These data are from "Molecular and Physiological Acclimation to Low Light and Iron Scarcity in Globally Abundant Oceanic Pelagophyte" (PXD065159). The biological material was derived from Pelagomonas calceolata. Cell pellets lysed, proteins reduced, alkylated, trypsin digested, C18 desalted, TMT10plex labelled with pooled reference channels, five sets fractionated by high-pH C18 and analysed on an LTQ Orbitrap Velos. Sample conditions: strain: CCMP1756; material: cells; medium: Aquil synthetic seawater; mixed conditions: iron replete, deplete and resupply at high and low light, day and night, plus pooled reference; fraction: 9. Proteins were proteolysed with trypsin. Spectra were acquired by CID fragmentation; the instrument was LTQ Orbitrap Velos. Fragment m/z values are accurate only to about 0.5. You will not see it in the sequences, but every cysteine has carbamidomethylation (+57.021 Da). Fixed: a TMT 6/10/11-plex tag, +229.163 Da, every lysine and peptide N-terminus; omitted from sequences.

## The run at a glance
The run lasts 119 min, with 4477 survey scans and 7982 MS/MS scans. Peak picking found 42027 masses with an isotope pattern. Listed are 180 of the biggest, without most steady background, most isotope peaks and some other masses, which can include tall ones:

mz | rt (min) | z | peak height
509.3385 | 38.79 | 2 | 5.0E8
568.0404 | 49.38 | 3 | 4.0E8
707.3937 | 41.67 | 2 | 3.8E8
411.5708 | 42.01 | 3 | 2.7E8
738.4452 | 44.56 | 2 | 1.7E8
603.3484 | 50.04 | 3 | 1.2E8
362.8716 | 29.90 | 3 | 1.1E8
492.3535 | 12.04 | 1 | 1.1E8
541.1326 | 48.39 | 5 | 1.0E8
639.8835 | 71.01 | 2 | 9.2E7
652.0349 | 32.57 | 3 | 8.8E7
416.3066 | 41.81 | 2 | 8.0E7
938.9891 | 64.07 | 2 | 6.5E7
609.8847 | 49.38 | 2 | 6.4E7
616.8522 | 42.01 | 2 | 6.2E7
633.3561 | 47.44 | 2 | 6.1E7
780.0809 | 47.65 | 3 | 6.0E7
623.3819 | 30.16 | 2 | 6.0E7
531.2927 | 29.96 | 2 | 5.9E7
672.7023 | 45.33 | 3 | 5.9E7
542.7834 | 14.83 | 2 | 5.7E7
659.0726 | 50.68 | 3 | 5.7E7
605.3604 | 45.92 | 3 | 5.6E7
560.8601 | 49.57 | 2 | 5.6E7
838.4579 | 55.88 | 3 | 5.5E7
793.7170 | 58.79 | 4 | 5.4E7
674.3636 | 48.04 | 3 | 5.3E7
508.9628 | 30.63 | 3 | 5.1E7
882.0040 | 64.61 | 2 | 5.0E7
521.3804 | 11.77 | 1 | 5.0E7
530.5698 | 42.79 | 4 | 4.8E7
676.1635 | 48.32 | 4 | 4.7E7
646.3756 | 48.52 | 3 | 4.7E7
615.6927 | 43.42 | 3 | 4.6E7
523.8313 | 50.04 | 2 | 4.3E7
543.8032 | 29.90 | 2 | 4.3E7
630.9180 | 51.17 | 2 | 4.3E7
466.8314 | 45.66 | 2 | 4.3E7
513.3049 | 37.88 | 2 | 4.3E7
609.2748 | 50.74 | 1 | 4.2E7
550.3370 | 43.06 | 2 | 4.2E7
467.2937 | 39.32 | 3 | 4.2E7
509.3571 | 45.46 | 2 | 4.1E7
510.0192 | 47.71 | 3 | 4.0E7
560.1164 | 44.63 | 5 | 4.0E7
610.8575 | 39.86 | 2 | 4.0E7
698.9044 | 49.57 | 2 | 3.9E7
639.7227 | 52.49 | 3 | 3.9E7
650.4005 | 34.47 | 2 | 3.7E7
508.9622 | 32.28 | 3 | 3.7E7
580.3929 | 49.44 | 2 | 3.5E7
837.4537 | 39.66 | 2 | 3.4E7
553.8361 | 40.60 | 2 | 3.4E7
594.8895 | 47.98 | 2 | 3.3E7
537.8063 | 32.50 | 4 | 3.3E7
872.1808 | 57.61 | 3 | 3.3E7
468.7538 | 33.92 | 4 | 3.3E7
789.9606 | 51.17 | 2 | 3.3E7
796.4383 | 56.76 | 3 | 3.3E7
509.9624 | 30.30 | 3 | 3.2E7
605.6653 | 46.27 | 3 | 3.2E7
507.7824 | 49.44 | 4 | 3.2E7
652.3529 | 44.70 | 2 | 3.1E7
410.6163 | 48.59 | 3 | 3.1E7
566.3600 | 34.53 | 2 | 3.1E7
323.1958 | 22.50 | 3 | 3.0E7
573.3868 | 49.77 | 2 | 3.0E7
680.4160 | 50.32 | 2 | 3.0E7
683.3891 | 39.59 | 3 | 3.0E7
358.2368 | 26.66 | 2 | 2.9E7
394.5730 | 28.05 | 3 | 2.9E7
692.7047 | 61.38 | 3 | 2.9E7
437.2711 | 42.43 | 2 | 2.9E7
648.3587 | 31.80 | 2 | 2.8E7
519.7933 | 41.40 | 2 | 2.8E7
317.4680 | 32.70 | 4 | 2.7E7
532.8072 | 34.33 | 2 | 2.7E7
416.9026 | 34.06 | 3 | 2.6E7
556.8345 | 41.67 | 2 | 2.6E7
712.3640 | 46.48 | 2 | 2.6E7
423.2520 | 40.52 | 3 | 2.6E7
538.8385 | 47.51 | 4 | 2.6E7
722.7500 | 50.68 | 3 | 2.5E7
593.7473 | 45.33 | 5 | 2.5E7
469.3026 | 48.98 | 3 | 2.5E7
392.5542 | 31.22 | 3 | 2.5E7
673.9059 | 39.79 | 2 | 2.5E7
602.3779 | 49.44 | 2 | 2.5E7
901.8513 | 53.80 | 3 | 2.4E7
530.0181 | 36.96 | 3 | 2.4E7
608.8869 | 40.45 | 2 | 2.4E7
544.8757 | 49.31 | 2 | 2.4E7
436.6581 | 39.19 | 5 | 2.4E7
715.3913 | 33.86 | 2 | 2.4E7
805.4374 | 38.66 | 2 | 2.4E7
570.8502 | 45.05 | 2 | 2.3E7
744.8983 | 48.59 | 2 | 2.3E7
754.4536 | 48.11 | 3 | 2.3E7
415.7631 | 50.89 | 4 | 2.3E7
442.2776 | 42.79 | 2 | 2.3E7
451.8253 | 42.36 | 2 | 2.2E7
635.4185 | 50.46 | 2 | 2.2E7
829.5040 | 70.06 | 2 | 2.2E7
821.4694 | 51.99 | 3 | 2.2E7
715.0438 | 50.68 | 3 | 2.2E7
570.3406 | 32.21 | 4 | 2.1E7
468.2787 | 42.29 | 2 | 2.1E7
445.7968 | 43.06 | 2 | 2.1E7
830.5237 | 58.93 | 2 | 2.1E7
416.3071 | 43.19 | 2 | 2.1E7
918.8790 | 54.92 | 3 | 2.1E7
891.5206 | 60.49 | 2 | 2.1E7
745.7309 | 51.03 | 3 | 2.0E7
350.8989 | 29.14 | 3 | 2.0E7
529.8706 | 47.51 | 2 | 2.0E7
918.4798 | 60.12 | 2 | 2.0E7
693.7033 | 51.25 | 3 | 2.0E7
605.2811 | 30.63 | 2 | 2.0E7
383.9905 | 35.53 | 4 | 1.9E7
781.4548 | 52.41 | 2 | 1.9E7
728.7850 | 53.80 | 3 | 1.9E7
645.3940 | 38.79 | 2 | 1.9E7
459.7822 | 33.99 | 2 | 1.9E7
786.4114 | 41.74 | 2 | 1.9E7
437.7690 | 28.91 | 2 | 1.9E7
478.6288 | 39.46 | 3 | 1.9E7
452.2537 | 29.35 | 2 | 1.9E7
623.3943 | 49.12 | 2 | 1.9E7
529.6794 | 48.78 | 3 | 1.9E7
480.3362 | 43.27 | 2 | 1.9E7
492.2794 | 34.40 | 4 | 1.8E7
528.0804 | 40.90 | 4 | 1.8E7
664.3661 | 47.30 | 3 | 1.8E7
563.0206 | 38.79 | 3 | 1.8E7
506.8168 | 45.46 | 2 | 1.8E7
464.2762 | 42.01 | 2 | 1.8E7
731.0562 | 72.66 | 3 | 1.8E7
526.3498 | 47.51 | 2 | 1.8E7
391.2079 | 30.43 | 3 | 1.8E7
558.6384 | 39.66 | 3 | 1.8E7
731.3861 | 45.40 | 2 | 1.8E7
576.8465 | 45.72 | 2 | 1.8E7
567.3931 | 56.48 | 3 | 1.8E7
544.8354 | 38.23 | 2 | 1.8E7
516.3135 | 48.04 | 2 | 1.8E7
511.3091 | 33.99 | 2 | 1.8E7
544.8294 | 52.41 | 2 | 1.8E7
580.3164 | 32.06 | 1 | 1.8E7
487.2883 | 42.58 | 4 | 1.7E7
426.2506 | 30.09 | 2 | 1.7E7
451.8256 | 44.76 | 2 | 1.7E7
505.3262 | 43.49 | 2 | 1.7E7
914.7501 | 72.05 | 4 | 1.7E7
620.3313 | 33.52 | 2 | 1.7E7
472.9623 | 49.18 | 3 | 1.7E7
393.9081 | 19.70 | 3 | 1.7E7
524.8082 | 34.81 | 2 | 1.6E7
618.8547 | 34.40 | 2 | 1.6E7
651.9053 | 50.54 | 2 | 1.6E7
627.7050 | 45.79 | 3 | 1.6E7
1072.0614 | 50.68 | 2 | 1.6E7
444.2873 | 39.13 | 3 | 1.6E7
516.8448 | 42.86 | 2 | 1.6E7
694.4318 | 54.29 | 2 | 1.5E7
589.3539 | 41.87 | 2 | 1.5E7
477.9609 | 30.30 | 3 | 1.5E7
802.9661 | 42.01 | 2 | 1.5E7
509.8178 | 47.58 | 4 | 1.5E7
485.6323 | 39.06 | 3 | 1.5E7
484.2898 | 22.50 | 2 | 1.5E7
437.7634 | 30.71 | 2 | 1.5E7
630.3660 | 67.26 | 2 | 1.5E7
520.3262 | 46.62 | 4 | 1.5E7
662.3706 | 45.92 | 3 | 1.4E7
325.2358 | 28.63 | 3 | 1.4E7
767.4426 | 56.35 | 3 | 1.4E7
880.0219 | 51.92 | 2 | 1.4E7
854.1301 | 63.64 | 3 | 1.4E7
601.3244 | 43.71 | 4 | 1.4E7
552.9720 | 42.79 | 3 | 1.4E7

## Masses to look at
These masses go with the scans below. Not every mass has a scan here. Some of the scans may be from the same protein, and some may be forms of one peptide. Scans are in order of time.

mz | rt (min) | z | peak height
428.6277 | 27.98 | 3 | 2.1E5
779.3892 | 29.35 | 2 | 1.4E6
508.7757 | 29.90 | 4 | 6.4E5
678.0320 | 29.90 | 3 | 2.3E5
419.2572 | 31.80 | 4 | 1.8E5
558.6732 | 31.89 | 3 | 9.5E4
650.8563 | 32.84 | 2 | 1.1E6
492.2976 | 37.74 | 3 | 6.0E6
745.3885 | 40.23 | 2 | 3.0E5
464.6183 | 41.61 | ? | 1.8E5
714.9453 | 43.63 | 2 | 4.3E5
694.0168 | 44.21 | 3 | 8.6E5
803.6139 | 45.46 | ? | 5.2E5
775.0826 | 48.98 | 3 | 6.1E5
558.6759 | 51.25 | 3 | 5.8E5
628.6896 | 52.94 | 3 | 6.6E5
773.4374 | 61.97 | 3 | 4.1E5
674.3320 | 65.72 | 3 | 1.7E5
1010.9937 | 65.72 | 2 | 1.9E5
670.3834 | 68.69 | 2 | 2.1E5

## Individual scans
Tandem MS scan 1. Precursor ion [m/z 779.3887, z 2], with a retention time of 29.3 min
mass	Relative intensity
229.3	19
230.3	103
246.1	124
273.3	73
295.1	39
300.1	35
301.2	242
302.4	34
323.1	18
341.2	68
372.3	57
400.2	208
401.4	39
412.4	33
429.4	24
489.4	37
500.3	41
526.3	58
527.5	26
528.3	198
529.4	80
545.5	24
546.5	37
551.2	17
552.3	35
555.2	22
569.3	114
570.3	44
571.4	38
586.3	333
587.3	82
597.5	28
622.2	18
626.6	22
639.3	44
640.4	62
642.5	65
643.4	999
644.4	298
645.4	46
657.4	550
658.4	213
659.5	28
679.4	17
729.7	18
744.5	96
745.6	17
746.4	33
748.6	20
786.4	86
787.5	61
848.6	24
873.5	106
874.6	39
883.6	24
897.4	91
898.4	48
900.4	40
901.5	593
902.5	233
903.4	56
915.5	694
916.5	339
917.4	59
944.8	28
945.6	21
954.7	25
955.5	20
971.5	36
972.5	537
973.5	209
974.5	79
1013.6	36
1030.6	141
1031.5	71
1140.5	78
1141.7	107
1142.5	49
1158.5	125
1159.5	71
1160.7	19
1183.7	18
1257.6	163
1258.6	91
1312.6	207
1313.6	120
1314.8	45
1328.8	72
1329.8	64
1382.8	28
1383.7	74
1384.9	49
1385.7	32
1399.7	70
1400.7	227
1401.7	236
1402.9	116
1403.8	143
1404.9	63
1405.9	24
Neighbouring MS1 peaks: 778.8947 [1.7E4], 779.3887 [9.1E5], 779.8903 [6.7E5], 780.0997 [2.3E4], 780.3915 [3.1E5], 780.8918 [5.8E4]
Matched peaks: 246.1: y2 +AR, 489.4: y5 +GGE, 586.3: y6 +P, 657.4: y7 +A, 786.4: y8 +E, 915.5: y9 +E, 1030.6: y10 +D, 1158.5: y11 +Q, 1257.6: y12 +V, 301.2: b1 +A, 400.2: b2 +V, 528.3: b3 +Q, 643.4: b4 +D, 901.5: b6 +EE, 972.5: b7 +A, 1312.6: b11, 1383.7: b12 +A, 569.3: y6-NH3, 639.3: y7-H2O, 640.4: y7-NH3, 897.4: y9-H2O, 1140.5: y11-H2O, 273.3: a1, 372.3: a2, 500.3: a3, 744.5: a5, 873.5: a6, 401.4: b2 M+1, 529.4: b3 M+1, 570.3: y6-NH3 M+1, 587.3: y6 M+1, 644.4: b4 M+1, 658.4: y7 M+1, 902.5: b6 M+1, 916.5: y9 M+1, 973.5: b7 M+1, 1031.5: y10 M+1, 1159.5: y11 M+1, 1258.6: y12 M+1, 1313.6: b11 M+1, 1384.9: b12 M+1
Peptide matches:
#1 AVQDEEAPGGEAR - 99%
From: CSC1/OSCA1-like 7TM region domain-containing protein (PCAL00307_LOCUS17291, A0A7S4A2Z5)

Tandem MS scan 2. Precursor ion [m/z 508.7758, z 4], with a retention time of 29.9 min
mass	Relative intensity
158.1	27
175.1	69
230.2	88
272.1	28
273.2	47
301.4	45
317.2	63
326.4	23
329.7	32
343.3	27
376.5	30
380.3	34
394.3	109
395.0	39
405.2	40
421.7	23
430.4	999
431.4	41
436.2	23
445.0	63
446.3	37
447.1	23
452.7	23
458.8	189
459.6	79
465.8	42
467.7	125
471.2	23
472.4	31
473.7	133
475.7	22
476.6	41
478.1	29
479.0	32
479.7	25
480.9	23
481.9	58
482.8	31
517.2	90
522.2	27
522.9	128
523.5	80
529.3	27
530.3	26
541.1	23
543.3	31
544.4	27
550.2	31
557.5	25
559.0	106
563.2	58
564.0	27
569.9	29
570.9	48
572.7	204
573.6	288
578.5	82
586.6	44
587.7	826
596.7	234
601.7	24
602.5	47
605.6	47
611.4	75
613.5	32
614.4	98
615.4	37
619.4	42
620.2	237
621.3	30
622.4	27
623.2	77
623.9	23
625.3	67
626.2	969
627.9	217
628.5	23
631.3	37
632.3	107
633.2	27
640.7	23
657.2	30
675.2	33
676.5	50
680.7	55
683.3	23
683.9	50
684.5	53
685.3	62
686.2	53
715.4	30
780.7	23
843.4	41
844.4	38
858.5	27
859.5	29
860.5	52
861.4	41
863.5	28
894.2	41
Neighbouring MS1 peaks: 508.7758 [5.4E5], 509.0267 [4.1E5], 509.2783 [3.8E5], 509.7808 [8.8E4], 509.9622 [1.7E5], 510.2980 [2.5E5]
Matched peaks: 175.1: y1 +R, 317.2: y3 +AA, 517.2: y5 +AE, 632.3: y6 +D, 859.5: y8 +AR, 430.4: y8++, 559.0: y10++ +QE, 394.3: b3++ +AKE, 458.8: b4++ +E, 522.9: b5++ +Q, 587.7: b6++ +E, 467.7: b8+++ +AR, 572.7: b11+++ +DAE, 596.7: b12+++ +A, 620.2: b13+++ +A, 633.2: y6 M+1
Peptide matches:
#1 AKEEQEARDAEAAR - 99%
From: Plastid lipid-associated protein/fibrillin conserved domain-containing protein (PECAL_6P15250, A0A8J2WT73)

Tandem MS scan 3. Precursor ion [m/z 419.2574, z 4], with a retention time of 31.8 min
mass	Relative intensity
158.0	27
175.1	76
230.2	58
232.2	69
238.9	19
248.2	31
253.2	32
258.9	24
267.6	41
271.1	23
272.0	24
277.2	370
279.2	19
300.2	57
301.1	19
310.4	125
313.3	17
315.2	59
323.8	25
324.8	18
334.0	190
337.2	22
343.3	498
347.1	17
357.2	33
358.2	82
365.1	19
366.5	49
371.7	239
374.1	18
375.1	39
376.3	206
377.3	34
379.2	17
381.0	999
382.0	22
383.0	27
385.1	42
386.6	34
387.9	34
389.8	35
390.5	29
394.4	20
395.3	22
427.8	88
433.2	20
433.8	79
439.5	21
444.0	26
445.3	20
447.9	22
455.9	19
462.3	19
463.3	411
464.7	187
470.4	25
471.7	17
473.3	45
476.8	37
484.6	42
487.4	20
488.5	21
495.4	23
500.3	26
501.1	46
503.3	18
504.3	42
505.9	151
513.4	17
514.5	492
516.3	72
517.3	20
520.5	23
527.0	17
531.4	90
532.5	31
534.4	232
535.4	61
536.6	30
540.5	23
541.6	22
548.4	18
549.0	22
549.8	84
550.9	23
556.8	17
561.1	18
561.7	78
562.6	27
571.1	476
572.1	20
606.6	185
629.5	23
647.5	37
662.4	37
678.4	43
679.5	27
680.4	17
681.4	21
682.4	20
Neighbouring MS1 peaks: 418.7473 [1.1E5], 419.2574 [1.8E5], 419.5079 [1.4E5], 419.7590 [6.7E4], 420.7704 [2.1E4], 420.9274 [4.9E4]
Matched peaks: 376.3: y1 +K, 463.3: y2 +S, 534.4: y3 +A, 647.5: y4 +L, 277.2: b5+++, 464.7: b6++ +V, 310.4: b6+++, 514.5: b7++ +V, 343.3: b7+++, 571.1: b8++ +L, 381.0: b8+++, 606.6: b9++ +A, 358.2: y1-H2O or b4++, 377.3: y1 M+1, 535.4: y3 M+1
Peptide matches:
#1 GRRDDVVLASK - 95%
From: NADP-dependent oxidoreductase domain-containing protein (PCAL00307_LOCUS21379, A0A7S4EDL0)

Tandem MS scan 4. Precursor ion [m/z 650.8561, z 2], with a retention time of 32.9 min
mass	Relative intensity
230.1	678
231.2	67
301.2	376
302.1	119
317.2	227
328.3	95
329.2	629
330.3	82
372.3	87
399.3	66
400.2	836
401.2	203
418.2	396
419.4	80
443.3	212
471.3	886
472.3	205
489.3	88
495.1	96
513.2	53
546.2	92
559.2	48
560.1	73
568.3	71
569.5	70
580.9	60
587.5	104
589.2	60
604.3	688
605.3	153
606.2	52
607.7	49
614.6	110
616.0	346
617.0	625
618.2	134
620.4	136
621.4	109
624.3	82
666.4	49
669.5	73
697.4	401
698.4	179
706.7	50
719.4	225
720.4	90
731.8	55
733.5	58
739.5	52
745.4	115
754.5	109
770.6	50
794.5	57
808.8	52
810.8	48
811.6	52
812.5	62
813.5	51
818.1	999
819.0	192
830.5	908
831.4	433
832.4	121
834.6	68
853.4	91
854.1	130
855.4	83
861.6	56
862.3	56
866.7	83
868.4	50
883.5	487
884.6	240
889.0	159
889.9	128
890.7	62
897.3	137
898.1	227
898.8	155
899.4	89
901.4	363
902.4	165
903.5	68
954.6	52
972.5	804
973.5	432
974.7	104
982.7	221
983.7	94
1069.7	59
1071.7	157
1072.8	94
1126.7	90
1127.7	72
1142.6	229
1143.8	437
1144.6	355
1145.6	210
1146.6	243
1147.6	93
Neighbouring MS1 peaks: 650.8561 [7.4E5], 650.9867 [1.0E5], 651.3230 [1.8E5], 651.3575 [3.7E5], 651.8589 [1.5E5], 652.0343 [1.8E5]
Matched peaks: 418.2: y4, 604.3: y6 +GE, 830.5: y8 +PE, 901.4: y9 +A, 972.5: y10 +A, 329.2: b1 +V, 400.2: b2 +A, 471.3: b3 +A, 568.3: b4 +P, 697.4: b5 +E, 754.5: b6 +G, 883.5: b7 +E, 1069.7: b9 +VS, 1126.7: b10 +G, 812.5: y8-H2O, 301.2: a1, 372.3: a2, 443.3: a3, 855.4: a7, 419.4: y4 M+1, 472.3: b3 M+1, 605.3: y6 M+1, 698.4: b5 M+1, 831.4: y8 M+1, 884.6: b7 M+1, 902.4: y9 M+1, 973.5: y10 M+1, 1127.7: b10 M+1
Peptide matches:
#1 VAAPEGEVSGR - 99%
From: Uncharacterized protein (PECAL_4P04370, A0A8J2WZ15)

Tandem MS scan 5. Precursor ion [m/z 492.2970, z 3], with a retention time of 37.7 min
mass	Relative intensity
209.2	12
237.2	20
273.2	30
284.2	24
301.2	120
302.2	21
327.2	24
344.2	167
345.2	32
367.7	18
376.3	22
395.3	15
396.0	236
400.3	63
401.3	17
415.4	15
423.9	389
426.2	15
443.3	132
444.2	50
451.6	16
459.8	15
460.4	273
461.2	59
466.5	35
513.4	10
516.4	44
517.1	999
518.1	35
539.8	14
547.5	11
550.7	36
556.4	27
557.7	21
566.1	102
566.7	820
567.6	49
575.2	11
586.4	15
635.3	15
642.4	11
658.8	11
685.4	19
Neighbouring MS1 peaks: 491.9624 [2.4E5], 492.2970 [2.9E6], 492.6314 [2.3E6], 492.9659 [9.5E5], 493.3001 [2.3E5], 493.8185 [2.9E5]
Matched peaks: -
Peptide matches: no reliable match

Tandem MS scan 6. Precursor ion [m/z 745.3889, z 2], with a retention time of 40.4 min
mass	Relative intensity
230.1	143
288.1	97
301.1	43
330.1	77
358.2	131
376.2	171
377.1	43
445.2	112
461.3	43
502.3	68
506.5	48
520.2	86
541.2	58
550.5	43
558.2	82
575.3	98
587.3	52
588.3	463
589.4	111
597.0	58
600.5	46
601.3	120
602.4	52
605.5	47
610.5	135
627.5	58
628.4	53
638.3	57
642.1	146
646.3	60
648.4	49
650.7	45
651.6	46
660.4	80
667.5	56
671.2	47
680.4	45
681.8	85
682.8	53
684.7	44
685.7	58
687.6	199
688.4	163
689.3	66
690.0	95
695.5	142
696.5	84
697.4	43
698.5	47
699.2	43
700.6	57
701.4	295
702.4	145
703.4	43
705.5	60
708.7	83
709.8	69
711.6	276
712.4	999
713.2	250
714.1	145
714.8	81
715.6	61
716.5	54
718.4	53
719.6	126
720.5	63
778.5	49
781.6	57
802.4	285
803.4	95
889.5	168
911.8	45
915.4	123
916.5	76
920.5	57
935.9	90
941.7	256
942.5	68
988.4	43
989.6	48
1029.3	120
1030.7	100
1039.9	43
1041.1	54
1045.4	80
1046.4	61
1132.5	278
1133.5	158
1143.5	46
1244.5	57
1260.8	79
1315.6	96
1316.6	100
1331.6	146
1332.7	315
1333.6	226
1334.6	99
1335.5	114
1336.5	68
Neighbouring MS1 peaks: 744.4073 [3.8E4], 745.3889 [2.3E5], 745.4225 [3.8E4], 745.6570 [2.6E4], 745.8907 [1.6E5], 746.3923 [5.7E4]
Matched peaks: 461.3: y4, 575.3: y5 +N, 288.1: y5++, 988.4: y8 +WNL, 1045.4: y9 +G, 1132.5: y10 +S, 358.2: b1 +Q, 445.2: b2 +S, 502.3: b3 +G, 915.4: b6 +WNL, 1143.5: b8 +NN, 1244.5: b9 +T, 1315.6: b10 +A, 660.4: a4, 688.4: b4 or y6, 802.4: y7 or b5, 916.5: b6 M+1, 1046.4: y9 M+1, 1133.5: y10 M+1
Peptide matches:
#1 QSGWNLNNTAR - 90%
From: JmjC domain-containing protein (PECAL_2P16540, A0A8J2SEY4)

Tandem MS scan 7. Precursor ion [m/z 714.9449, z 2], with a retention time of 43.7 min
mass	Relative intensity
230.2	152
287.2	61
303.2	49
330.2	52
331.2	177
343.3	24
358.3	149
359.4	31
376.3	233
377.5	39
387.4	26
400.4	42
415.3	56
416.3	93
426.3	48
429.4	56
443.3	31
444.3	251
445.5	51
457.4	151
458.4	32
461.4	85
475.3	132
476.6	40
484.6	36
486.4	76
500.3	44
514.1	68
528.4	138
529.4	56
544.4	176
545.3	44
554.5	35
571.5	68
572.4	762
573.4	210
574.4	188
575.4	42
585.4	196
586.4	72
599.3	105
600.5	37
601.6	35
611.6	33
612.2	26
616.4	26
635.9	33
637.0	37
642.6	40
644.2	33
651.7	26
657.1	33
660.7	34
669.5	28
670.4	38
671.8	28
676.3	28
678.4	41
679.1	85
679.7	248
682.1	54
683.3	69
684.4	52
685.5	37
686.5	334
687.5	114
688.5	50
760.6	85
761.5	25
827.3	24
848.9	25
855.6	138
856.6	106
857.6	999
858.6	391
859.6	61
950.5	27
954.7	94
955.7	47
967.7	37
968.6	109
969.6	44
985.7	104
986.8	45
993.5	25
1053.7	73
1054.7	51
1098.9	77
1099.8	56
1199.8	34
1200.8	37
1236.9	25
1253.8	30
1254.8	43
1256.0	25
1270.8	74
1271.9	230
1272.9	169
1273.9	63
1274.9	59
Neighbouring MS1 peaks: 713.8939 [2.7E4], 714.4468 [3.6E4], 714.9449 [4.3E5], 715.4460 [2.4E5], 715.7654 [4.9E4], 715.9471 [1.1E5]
Matched peaks: 376.3: y1 +K, 475.3: y2 +V, 574.4: y3 +V, 760.6: y5 +GE, 857.6: y6 +P, 985.7: y7 +Q, 331.2: b1 +T, 444.3: b2 +L, 572.4: b3 +Q, 669.5: b4 +P, 855.6: b6 +GE, 954.7: b7 +V, 1053.7: b8 +V, 358.3: y1-H2O, 457.4: y2-H2O, 686.5: y4-NH3, 967.7: y7-H2O, 968.6: y7-NH3, 426.3: b2-H2O, 303.2: a1, 416.3: a2, 544.4: a3, 359.4: y1-H2O M+1, 377.5: y1 M+1, 445.5: b2 M+1, 573.4: b3 M+1, 575.4: y3 M+1, 687.5: y4-NH3 M+1, 761.5: y5 M+1, 858.6: y6 M+1, 955.7: b7 M+1, 969.6: y7-NH3 M+1, 986.8: y7 M+1, 1054.7: b8 M+1
Peptide matches:
#1 TLQPGEVVK - 99%
From: Altered inheritance of mitochondria protein 24, mitochondrial (PECAL_5P26750, A0A8J2X2B5)

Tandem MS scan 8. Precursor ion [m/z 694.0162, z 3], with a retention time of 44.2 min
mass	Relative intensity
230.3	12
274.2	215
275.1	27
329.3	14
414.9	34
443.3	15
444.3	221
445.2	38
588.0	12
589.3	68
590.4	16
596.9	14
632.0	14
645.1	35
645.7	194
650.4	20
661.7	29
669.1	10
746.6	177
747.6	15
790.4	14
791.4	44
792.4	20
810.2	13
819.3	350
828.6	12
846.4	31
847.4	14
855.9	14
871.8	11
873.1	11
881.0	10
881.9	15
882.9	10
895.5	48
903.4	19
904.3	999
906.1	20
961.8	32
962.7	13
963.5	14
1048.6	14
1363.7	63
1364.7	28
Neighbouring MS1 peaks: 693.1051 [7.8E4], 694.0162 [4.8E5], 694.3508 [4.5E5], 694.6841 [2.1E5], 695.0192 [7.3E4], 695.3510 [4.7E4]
Matched peaks: 274.2: y2 +VR, 589.3: y5 +SLD, 791.4: y7 +SD, 963.5: y9 +GD, 819.3: y15++, 329.3: b1 +V, 444.3: b2 +D, 414.9: b5++ +LRD, 645.7: b10++, 746.6: b12++ +SD, 846.4: b14++ +SL, 904.3: b15++ +D, 445.2: b2 M+1, 590.4: y5 M+1, 792.4: y7 M+1
Peptide matches:
#1 VDLRDTSTGDSDSLDVR - 99%
From: Thioredoxin domain-containing protein (PECAL_6P18010, A0A8J2X4E4)

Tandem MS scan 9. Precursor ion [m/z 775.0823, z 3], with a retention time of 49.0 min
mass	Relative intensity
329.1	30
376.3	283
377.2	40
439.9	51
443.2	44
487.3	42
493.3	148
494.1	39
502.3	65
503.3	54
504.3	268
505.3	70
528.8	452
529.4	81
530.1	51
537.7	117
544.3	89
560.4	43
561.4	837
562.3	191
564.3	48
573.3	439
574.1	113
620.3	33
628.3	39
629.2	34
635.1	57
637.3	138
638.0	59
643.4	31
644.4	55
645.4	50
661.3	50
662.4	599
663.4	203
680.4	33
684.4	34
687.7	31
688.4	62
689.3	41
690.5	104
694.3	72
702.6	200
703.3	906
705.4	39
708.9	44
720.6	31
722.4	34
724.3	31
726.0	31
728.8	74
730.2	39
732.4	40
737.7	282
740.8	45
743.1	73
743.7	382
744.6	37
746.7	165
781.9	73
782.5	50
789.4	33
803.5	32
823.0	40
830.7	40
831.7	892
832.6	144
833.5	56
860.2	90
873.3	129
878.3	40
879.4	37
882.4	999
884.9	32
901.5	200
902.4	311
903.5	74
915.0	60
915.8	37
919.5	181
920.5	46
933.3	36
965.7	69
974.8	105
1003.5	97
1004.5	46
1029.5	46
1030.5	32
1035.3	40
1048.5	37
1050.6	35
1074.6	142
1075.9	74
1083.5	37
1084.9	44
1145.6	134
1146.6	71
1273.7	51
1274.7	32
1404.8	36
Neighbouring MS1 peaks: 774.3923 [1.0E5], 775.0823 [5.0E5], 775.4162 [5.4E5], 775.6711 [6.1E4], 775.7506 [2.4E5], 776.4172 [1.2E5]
Matched peaks: 376.3: y1 +K, 504.3: y2 +Q, 561.4: y3 +G, 662.4: y4 +T, 919.5: y7 +SAV, 1050.6: y8 +M, 688.4: b5, 789.4: b6 +T, 902.4: b7 +L, 1003.5: b8 +T, 1074.6: b9 +A, 537.7: b9++, 1145.6: b10 +A, 573.3: b10++, 1273.7: b11 +Q, 637.3: b11++, 703.3: b12++ +M, 746.7: b13++ +S, 781.9: b14++ +A, 831.7: b15++ +V, 882.4: b16++ +T, 974.8: b18++ +GQ, 487.3: y2-NH3, 544.3: y3-NH3, 644.4: y4-H2O, 528.8: b9-H2O++, 901.5: y7-H2O or b17-H2O++, 377.2: y1 M+1, 505.3: y2 M+1, 562.3: y3 M+1, 663.4: y4 M+1, 903.5: b7 M+1, 920.5: y7 M+1, 1004.5: b8 M+1, 1146.6: b10 M+1, 1274.7: b11 M+1
Peptide matches:
#1 NADGTTLTAAQMSAVTGQK - 99%
From: Uncharacterized protein (PECAL_4P04370, A0A8J2WZ15)

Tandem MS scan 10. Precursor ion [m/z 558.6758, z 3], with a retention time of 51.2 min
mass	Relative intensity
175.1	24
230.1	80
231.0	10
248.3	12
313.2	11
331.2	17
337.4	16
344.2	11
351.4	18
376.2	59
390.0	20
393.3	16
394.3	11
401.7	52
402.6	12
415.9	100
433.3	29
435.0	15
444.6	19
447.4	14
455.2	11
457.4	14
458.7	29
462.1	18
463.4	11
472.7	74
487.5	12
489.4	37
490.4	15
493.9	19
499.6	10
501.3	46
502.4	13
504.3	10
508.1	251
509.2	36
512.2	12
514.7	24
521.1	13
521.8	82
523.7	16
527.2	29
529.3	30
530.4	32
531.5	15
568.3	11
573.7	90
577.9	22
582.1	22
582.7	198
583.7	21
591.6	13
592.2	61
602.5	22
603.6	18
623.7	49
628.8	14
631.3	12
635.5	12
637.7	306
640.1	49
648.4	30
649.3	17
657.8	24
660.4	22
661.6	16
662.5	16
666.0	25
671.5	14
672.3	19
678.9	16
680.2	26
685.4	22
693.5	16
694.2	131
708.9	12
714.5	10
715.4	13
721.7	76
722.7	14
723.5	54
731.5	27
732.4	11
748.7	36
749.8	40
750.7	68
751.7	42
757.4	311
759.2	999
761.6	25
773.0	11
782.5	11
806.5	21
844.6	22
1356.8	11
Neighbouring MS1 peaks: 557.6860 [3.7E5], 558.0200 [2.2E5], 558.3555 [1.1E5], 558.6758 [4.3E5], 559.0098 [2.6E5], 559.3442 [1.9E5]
Matched peaks: 175.1: y1 +R, 529.3: y4 +QLL, 660.4: y5 +M, 731.5: y6 +A, 844.6: y7 +L, 666.0: y9++ +KE, 415.9: b3++ +NKE, 508.1: b5++ +LA, 573.7: b6++ +M, 637.7: b7++ +Q, 694.2: b8++ +L, 750.7: b9++ +L, 732.4: y6 M+1
Peptide matches:
#1 NKELAMQLLR - 99%
From: Peptide chain release factor domain-containing protein (PECAL_1P18760, A0A8J2S8Q8)

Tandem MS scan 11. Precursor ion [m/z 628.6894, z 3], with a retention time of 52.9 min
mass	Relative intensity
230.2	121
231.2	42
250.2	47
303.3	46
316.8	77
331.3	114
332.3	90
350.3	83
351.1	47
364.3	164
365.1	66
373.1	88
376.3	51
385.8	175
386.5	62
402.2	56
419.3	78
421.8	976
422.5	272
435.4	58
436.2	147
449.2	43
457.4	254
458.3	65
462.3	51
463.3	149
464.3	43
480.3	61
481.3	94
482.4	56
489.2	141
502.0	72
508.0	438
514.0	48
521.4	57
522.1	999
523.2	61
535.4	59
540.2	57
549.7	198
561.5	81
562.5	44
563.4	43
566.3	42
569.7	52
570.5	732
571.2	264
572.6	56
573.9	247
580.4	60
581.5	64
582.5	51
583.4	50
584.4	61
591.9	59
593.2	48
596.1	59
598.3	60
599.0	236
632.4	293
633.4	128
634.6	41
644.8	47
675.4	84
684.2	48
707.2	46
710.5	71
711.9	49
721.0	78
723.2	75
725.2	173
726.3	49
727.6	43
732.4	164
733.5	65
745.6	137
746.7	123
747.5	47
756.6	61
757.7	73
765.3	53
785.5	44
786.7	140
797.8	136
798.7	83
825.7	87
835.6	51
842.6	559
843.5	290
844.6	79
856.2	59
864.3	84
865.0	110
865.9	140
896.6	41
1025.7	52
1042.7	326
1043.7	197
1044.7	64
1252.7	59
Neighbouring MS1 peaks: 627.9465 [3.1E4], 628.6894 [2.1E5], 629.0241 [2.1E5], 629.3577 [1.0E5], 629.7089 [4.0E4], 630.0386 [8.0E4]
Matched peaks: 436.2: y3 +FNR, 535.4: y4 +V, 632.4: y5 +P, 745.6: y6 +L, 364.3: b4++, 457.4: b6++ +DA, 1252.7: b9 +EPL, 675.4: b10++ +P, 725.2: b11++ +V, 419.3: y3-NH3, 481.3: b2-H2O, 581.5: b3-NH3, 710.5: b4-NH3, 896.6: b6-NH3, 561.5: b8-H2O++, 421.8: y7++ or b5++, 522.1: y9++ or b7++, 570.5: a3 or b8++, 842.6: y7 or b5, 1042.7: y9 or b7, 633.4: y5 M+1
Peptide matches:
#1 IRVEDAEPLPVFNR - 99%
From: Uncharacterized protein (PECAL_5P22910, A0A8J2WRG6)

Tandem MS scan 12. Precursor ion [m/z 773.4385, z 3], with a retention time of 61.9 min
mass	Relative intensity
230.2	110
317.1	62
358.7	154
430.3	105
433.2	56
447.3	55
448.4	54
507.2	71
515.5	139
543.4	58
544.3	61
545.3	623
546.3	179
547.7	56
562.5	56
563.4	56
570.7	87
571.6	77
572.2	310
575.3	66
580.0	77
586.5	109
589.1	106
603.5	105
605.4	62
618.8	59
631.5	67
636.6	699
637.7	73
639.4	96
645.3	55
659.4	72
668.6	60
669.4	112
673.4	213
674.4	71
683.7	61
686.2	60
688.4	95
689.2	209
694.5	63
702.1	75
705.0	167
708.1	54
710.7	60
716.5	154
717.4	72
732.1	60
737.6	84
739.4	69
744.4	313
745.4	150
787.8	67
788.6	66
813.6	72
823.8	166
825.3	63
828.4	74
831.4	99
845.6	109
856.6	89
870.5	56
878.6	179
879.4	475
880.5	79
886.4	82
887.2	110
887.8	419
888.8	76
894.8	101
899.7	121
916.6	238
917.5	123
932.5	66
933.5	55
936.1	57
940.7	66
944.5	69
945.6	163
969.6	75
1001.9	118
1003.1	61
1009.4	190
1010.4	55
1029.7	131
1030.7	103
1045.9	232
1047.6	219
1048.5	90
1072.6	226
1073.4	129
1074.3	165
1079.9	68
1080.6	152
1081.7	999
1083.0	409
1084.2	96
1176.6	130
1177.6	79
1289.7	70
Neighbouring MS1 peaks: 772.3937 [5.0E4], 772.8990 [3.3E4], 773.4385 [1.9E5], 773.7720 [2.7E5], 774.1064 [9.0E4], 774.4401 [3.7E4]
Matched peaks: 603.5: y3 +AKR, 716.5: y4 +L, 845.6: y5 +E, 916.6: y6 +A, 1029.7: y7 +L, 572.2: y8++ +L, 636.6: y9++ +E, 823.8: y13++, 887.8: y14++ +Q, 1001.9: y16++ +LD, 430.3: b2 +SL, 545.3: b3 +D, 673.4: b4 +Q, 831.4: b6 +AS, 932.5: b7 +T, 1047.6: b8 +D, 1176.6: b9 +E, 589.1: b9++, 1289.7: b10 +L, 737.6: b12++ +LA, 1072.6: b16++, 878.6: y14-H2O++, 515.5: y7++ or b8-H2O++, 744.4: b5 or y11++, 546.3: b3 M+1, 674.4: b4 M+1, 717.4: y4 M+1, 917.5: y6 M+1, 1030.7: y7 M+1, 1048.5: b8 M+1, 1177.6: b9 M+1
Peptide matches:
#1 SLDQASTDELLAELAKR - 99%
From: Thioredoxin domain-containing protein (PECAL_6P18010, A0A8J2X4E4)

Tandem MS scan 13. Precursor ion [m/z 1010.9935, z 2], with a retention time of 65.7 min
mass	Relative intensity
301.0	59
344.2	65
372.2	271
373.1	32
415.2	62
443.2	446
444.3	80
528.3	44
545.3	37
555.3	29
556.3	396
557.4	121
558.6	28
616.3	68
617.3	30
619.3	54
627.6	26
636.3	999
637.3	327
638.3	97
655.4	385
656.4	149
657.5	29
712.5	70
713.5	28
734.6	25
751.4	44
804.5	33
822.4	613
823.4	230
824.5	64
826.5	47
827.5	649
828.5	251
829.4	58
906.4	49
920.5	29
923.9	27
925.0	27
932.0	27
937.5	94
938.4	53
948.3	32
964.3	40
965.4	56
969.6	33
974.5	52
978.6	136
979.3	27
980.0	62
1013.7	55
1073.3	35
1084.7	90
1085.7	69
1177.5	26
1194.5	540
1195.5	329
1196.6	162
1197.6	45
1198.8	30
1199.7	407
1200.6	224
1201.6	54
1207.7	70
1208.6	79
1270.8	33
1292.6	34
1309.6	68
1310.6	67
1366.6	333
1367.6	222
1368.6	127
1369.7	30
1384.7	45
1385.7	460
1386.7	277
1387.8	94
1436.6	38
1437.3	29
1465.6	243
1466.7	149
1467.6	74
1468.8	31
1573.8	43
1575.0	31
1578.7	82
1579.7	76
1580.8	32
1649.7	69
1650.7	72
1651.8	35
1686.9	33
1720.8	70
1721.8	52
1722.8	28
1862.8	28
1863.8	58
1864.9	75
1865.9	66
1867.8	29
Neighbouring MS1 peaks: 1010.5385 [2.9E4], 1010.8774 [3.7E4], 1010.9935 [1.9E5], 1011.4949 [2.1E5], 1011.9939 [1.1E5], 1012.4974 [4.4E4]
Matched peaks: 636.3: y5, 751.4: y6 +D, 822.4: y7 +A, 937.5: y8 +D, 1194.5: y10 +WA, 1309.6: y11 +D, 1366.6: y12 +G, 1465.6: y13 +V, 1578.7: y14 +I, 1649.7: y15 +A, 1720.8: y16 +A, 372.2: b2 +AA, 443.2: b3 +A, 556.3: b4 +I, 655.4: b5 +V, 712.5: b6 +G, 827.5: b7 +D, 1013.7: b8 +W, 1084.7: b9 +A, 1199.7: b10 +D, 1270.8: b11 +A, 1385.7: b12 +D, 1573.8: b14 +GM, 1686.9: b15 +L, 619.3: y5-NH3, 920.5: y8-NH3, 1177.5: y10-NH3, 1292.6: y11-NH3, 344.2: a2, 415.2: a3, 528.3: a4, 373.1: b2 M+1, 444.3: b3 M+1, 557.4: b4 M+1, 637.3: y5 M+1, 656.4: b5 M+1, 713.5: b6 M+1, 823.4: y7 M+1, 828.5: b7 M+1, 938.4: y8 M+1, 1085.7: b9 M+1, 1195.5: y10 M+1, 1200.6: b10 M+1, 1310.6: y11 M+1, 1367.6: y12 M+1, 1386.7: b12 M+1, 1466.7: y13 M+1, 1579.7: y14 M+1, 1650.7: y15 M+1, 1721.8: y16 M+1
Peptide matches:
#1 AAAIVGDWADADGMLCR - 99%
From: Plastid lipid-associated protein/fibrillin conserved domain-containing protein (PECAL_6P15250, A0A8J2WT73)

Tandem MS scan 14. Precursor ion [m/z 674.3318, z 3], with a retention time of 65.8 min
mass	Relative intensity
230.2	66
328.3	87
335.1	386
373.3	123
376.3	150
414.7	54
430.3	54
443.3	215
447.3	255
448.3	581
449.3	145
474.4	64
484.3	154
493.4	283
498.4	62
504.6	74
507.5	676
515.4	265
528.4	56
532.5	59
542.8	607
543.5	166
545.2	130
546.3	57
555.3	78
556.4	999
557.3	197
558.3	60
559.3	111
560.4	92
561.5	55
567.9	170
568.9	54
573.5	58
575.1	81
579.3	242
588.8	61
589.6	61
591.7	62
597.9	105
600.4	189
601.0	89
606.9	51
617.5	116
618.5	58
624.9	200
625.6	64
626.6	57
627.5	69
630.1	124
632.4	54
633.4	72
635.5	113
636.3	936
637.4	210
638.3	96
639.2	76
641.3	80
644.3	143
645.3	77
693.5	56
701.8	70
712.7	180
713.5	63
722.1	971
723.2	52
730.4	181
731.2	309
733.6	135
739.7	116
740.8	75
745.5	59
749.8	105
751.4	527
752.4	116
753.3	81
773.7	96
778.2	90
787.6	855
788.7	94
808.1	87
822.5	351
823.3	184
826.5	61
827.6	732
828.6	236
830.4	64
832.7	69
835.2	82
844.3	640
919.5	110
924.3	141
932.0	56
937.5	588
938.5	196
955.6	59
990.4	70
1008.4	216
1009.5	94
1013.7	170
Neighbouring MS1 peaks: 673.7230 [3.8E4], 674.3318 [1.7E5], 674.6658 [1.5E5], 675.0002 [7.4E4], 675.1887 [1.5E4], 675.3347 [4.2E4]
The same neutral mass as scan 13, in a different charge state and at about the same time. Recurring here: scan 13's b3, b4, b7, b8, y5, y6, y7 and y8.
Matched peaks: 335.1: y2 +CR, 448.3: y3 +L, 579.3: y4 +M, 636.3: y5 +G, 751.4: y6 +D, 376.3: y6++, 822.5: y7 +A, 937.5: y8 +D, 1008.4: y9 +A, 597.9: y10++ +W, 733.6: y13++ +VGD, 443.3: b3 +AAA, 556.4: b4 +I, 827.6: b7 +VGD, 1013.7: b8 +W, 507.5: b8++, 542.8: b9++ +A, 600.4: b10++ +D, 693.5: b12++ +AD, 722.1: b13++ +G, 787.6: b14++ +M, 844.3: b15++ +L, 430.3: y3-H2O, 990.4: y9-H2O, 498.4: b8-H2O++, 528.4: a4, 449.3: y3 M+1, 557.3: b4 M+1, 637.4: y5 M+1, 752.4: y6 M+1, 823.3: y7 M+1, 828.6: b7 M+1, 938.5: y8 M+1, 1009.5: y9 M+1
Peptide matches:
#1 AAAIVGDWADADGMLCR - 99%
From: Plastid lipid-associated protein/fibrillin conserved domain-containing protein (PECAL_6P15250, A0A8J2WT73)

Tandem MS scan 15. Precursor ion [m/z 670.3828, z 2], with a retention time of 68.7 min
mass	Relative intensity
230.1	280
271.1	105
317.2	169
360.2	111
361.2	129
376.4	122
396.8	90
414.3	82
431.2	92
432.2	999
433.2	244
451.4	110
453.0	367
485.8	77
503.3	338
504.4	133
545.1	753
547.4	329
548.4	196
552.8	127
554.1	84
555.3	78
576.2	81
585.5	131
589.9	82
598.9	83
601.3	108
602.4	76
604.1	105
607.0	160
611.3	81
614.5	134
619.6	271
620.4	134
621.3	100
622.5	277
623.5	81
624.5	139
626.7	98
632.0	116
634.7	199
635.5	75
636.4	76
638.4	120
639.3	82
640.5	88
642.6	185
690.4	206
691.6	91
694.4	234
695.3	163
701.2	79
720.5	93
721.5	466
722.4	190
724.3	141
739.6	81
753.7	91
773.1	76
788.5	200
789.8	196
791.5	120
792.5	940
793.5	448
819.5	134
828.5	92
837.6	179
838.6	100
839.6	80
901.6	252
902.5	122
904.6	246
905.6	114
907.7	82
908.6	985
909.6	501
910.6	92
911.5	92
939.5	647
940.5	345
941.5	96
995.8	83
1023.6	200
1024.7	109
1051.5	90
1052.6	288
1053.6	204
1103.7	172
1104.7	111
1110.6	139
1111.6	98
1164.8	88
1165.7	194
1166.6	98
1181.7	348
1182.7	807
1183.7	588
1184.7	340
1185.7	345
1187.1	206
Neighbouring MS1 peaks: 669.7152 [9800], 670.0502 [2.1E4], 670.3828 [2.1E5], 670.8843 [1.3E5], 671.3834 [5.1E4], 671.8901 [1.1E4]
Matched peaks: 548.4: y4, 619.6: y5 +A, 690.4: y6 +A, 837.6: y7 +F, 908.6: y8 +A, 1023.6: y9 +D, 317.2: b1 +S, 432.2: b2 +D, 503.3: b3 +A, 721.5: b5 +FA, 792.5: b6 +A, 939.5: b7 +F, 1052.6: b8 +L, 1165.7: b9 +L, 414.3: b2-H2O, 433.2: b2 M+1, 504.4: b3 M+1, 620.4: y5 M+1, 691.6: y6 M+1, 722.4: b5 M+1, 793.5: b6 M+1, 838.6: y7 M+1, 909.6: y8 M+1, 940.5: b7 M+1, 1024.7: y9 M+1, 1053.6: b8 M+1, 1166.6: b9 M+1
Peptide matches:
#1 SDAFAAFLLR - 99%
From: Uncharacterized protein (PECAL_5P19740, A0A8J2X3G0)

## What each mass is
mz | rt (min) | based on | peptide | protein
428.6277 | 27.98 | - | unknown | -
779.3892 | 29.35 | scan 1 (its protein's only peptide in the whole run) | AVQDEEAPGGEAR | CSC1/OSCA1-like 7TM region domain-containing protein (A0A7S4A2Z5) (rests on one peptide)
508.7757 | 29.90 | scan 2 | AKEEQEARDAEAAR | Plastid lipid-associated protein/fibrillin conserved domain-containing protein (A0A8J2WT73)
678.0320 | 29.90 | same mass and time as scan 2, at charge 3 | AKEEQEARDAEAAR | Plastid lipid-associated protein/fibrillin conserved domain-containing protein (A0A8J2WT73)
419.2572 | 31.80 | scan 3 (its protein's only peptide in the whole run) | GRRDDVVLASK | NADP-dependent oxidoreductase domain-containing protein (A0A7S4EDL0) (rests on one peptide)
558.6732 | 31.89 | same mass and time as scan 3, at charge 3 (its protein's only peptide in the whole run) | GRRDDVVLASK | NADP-dependent oxidoreductase domain-containing protein (A0A7S4EDL0) (rests on one peptide)
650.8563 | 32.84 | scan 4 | VAAPEGEVSGR | Uncharacterized protein (A0A8J2WZ15)
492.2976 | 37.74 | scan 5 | unknown | -
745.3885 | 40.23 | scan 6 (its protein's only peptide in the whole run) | QSGWNLNNTAR | JmjC domain-containing protein (A0A8J2SEY4) (rests on one peptide)
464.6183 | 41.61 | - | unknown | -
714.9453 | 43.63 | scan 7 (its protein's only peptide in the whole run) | TLQPGEVVK | Altered inheritance of mitochondria protein 24, mitochondrial (A0A8J2X2B5) (rests on one peptide)
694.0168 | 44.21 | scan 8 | VDLRDTSTGDSDSLDVR | Thioredoxin domain-containing protein (A0A8J2X4E4)
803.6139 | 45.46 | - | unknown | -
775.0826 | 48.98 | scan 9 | NADGTTLTAAQMSAVTGQK | Uncharacterized protein (A0A8J2WZ15)
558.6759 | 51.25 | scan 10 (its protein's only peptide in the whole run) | NKELAMQLLR | Peptide chain release factor domain-containing protein (A0A8J2S8Q8) (rests on one peptide)
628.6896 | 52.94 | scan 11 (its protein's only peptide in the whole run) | IRVEDAEPLPVFNR | Uncharacterized protein (A0A8J2WRG6) (rests on one peptide)
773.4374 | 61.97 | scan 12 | SLDQASTDELLAELAKR | Thioredoxin domain-containing protein (A0A8J2X4E4)
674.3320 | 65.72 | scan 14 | AAAIVGDWADADGMLCR | Plastid lipid-associated protein/fibrillin conserved domain-containing protein (A0A8J2WT73)
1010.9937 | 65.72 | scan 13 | AAAIVGDWADADGMLCR | Plastid lipid-associated protein/fibrillin conserved domain-containing protein (A0A8J2WT73)
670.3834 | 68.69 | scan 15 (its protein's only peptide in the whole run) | SDAFAAFLLR | Uncharacterized protein (A0A8J2X3G0) (rests on one peptide)

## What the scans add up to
- Scans 2, 13 and 14: 2 peptides of Plastid lipid-associated protein/fibrillin conserved domain-containing protein (PECAL_6P15250, A0A8J2WT73). These scans cover residues 172-185 and 422-438 of its 523 residues.
- Scans 4 and 9: 2 peptides of Uncharacterized protein (PECAL_4P04370, A0A8J2WZ15). These scans cover residues 471-481 and 557-575 of its 1558 residues.
- Scans 8 and 12: 2 peptides of Thioredoxin domain-containing protein (PECAL_6P18010, A0A8J2X4E4). These scans cover residues 211-227 and 493-509 of its 632 residues.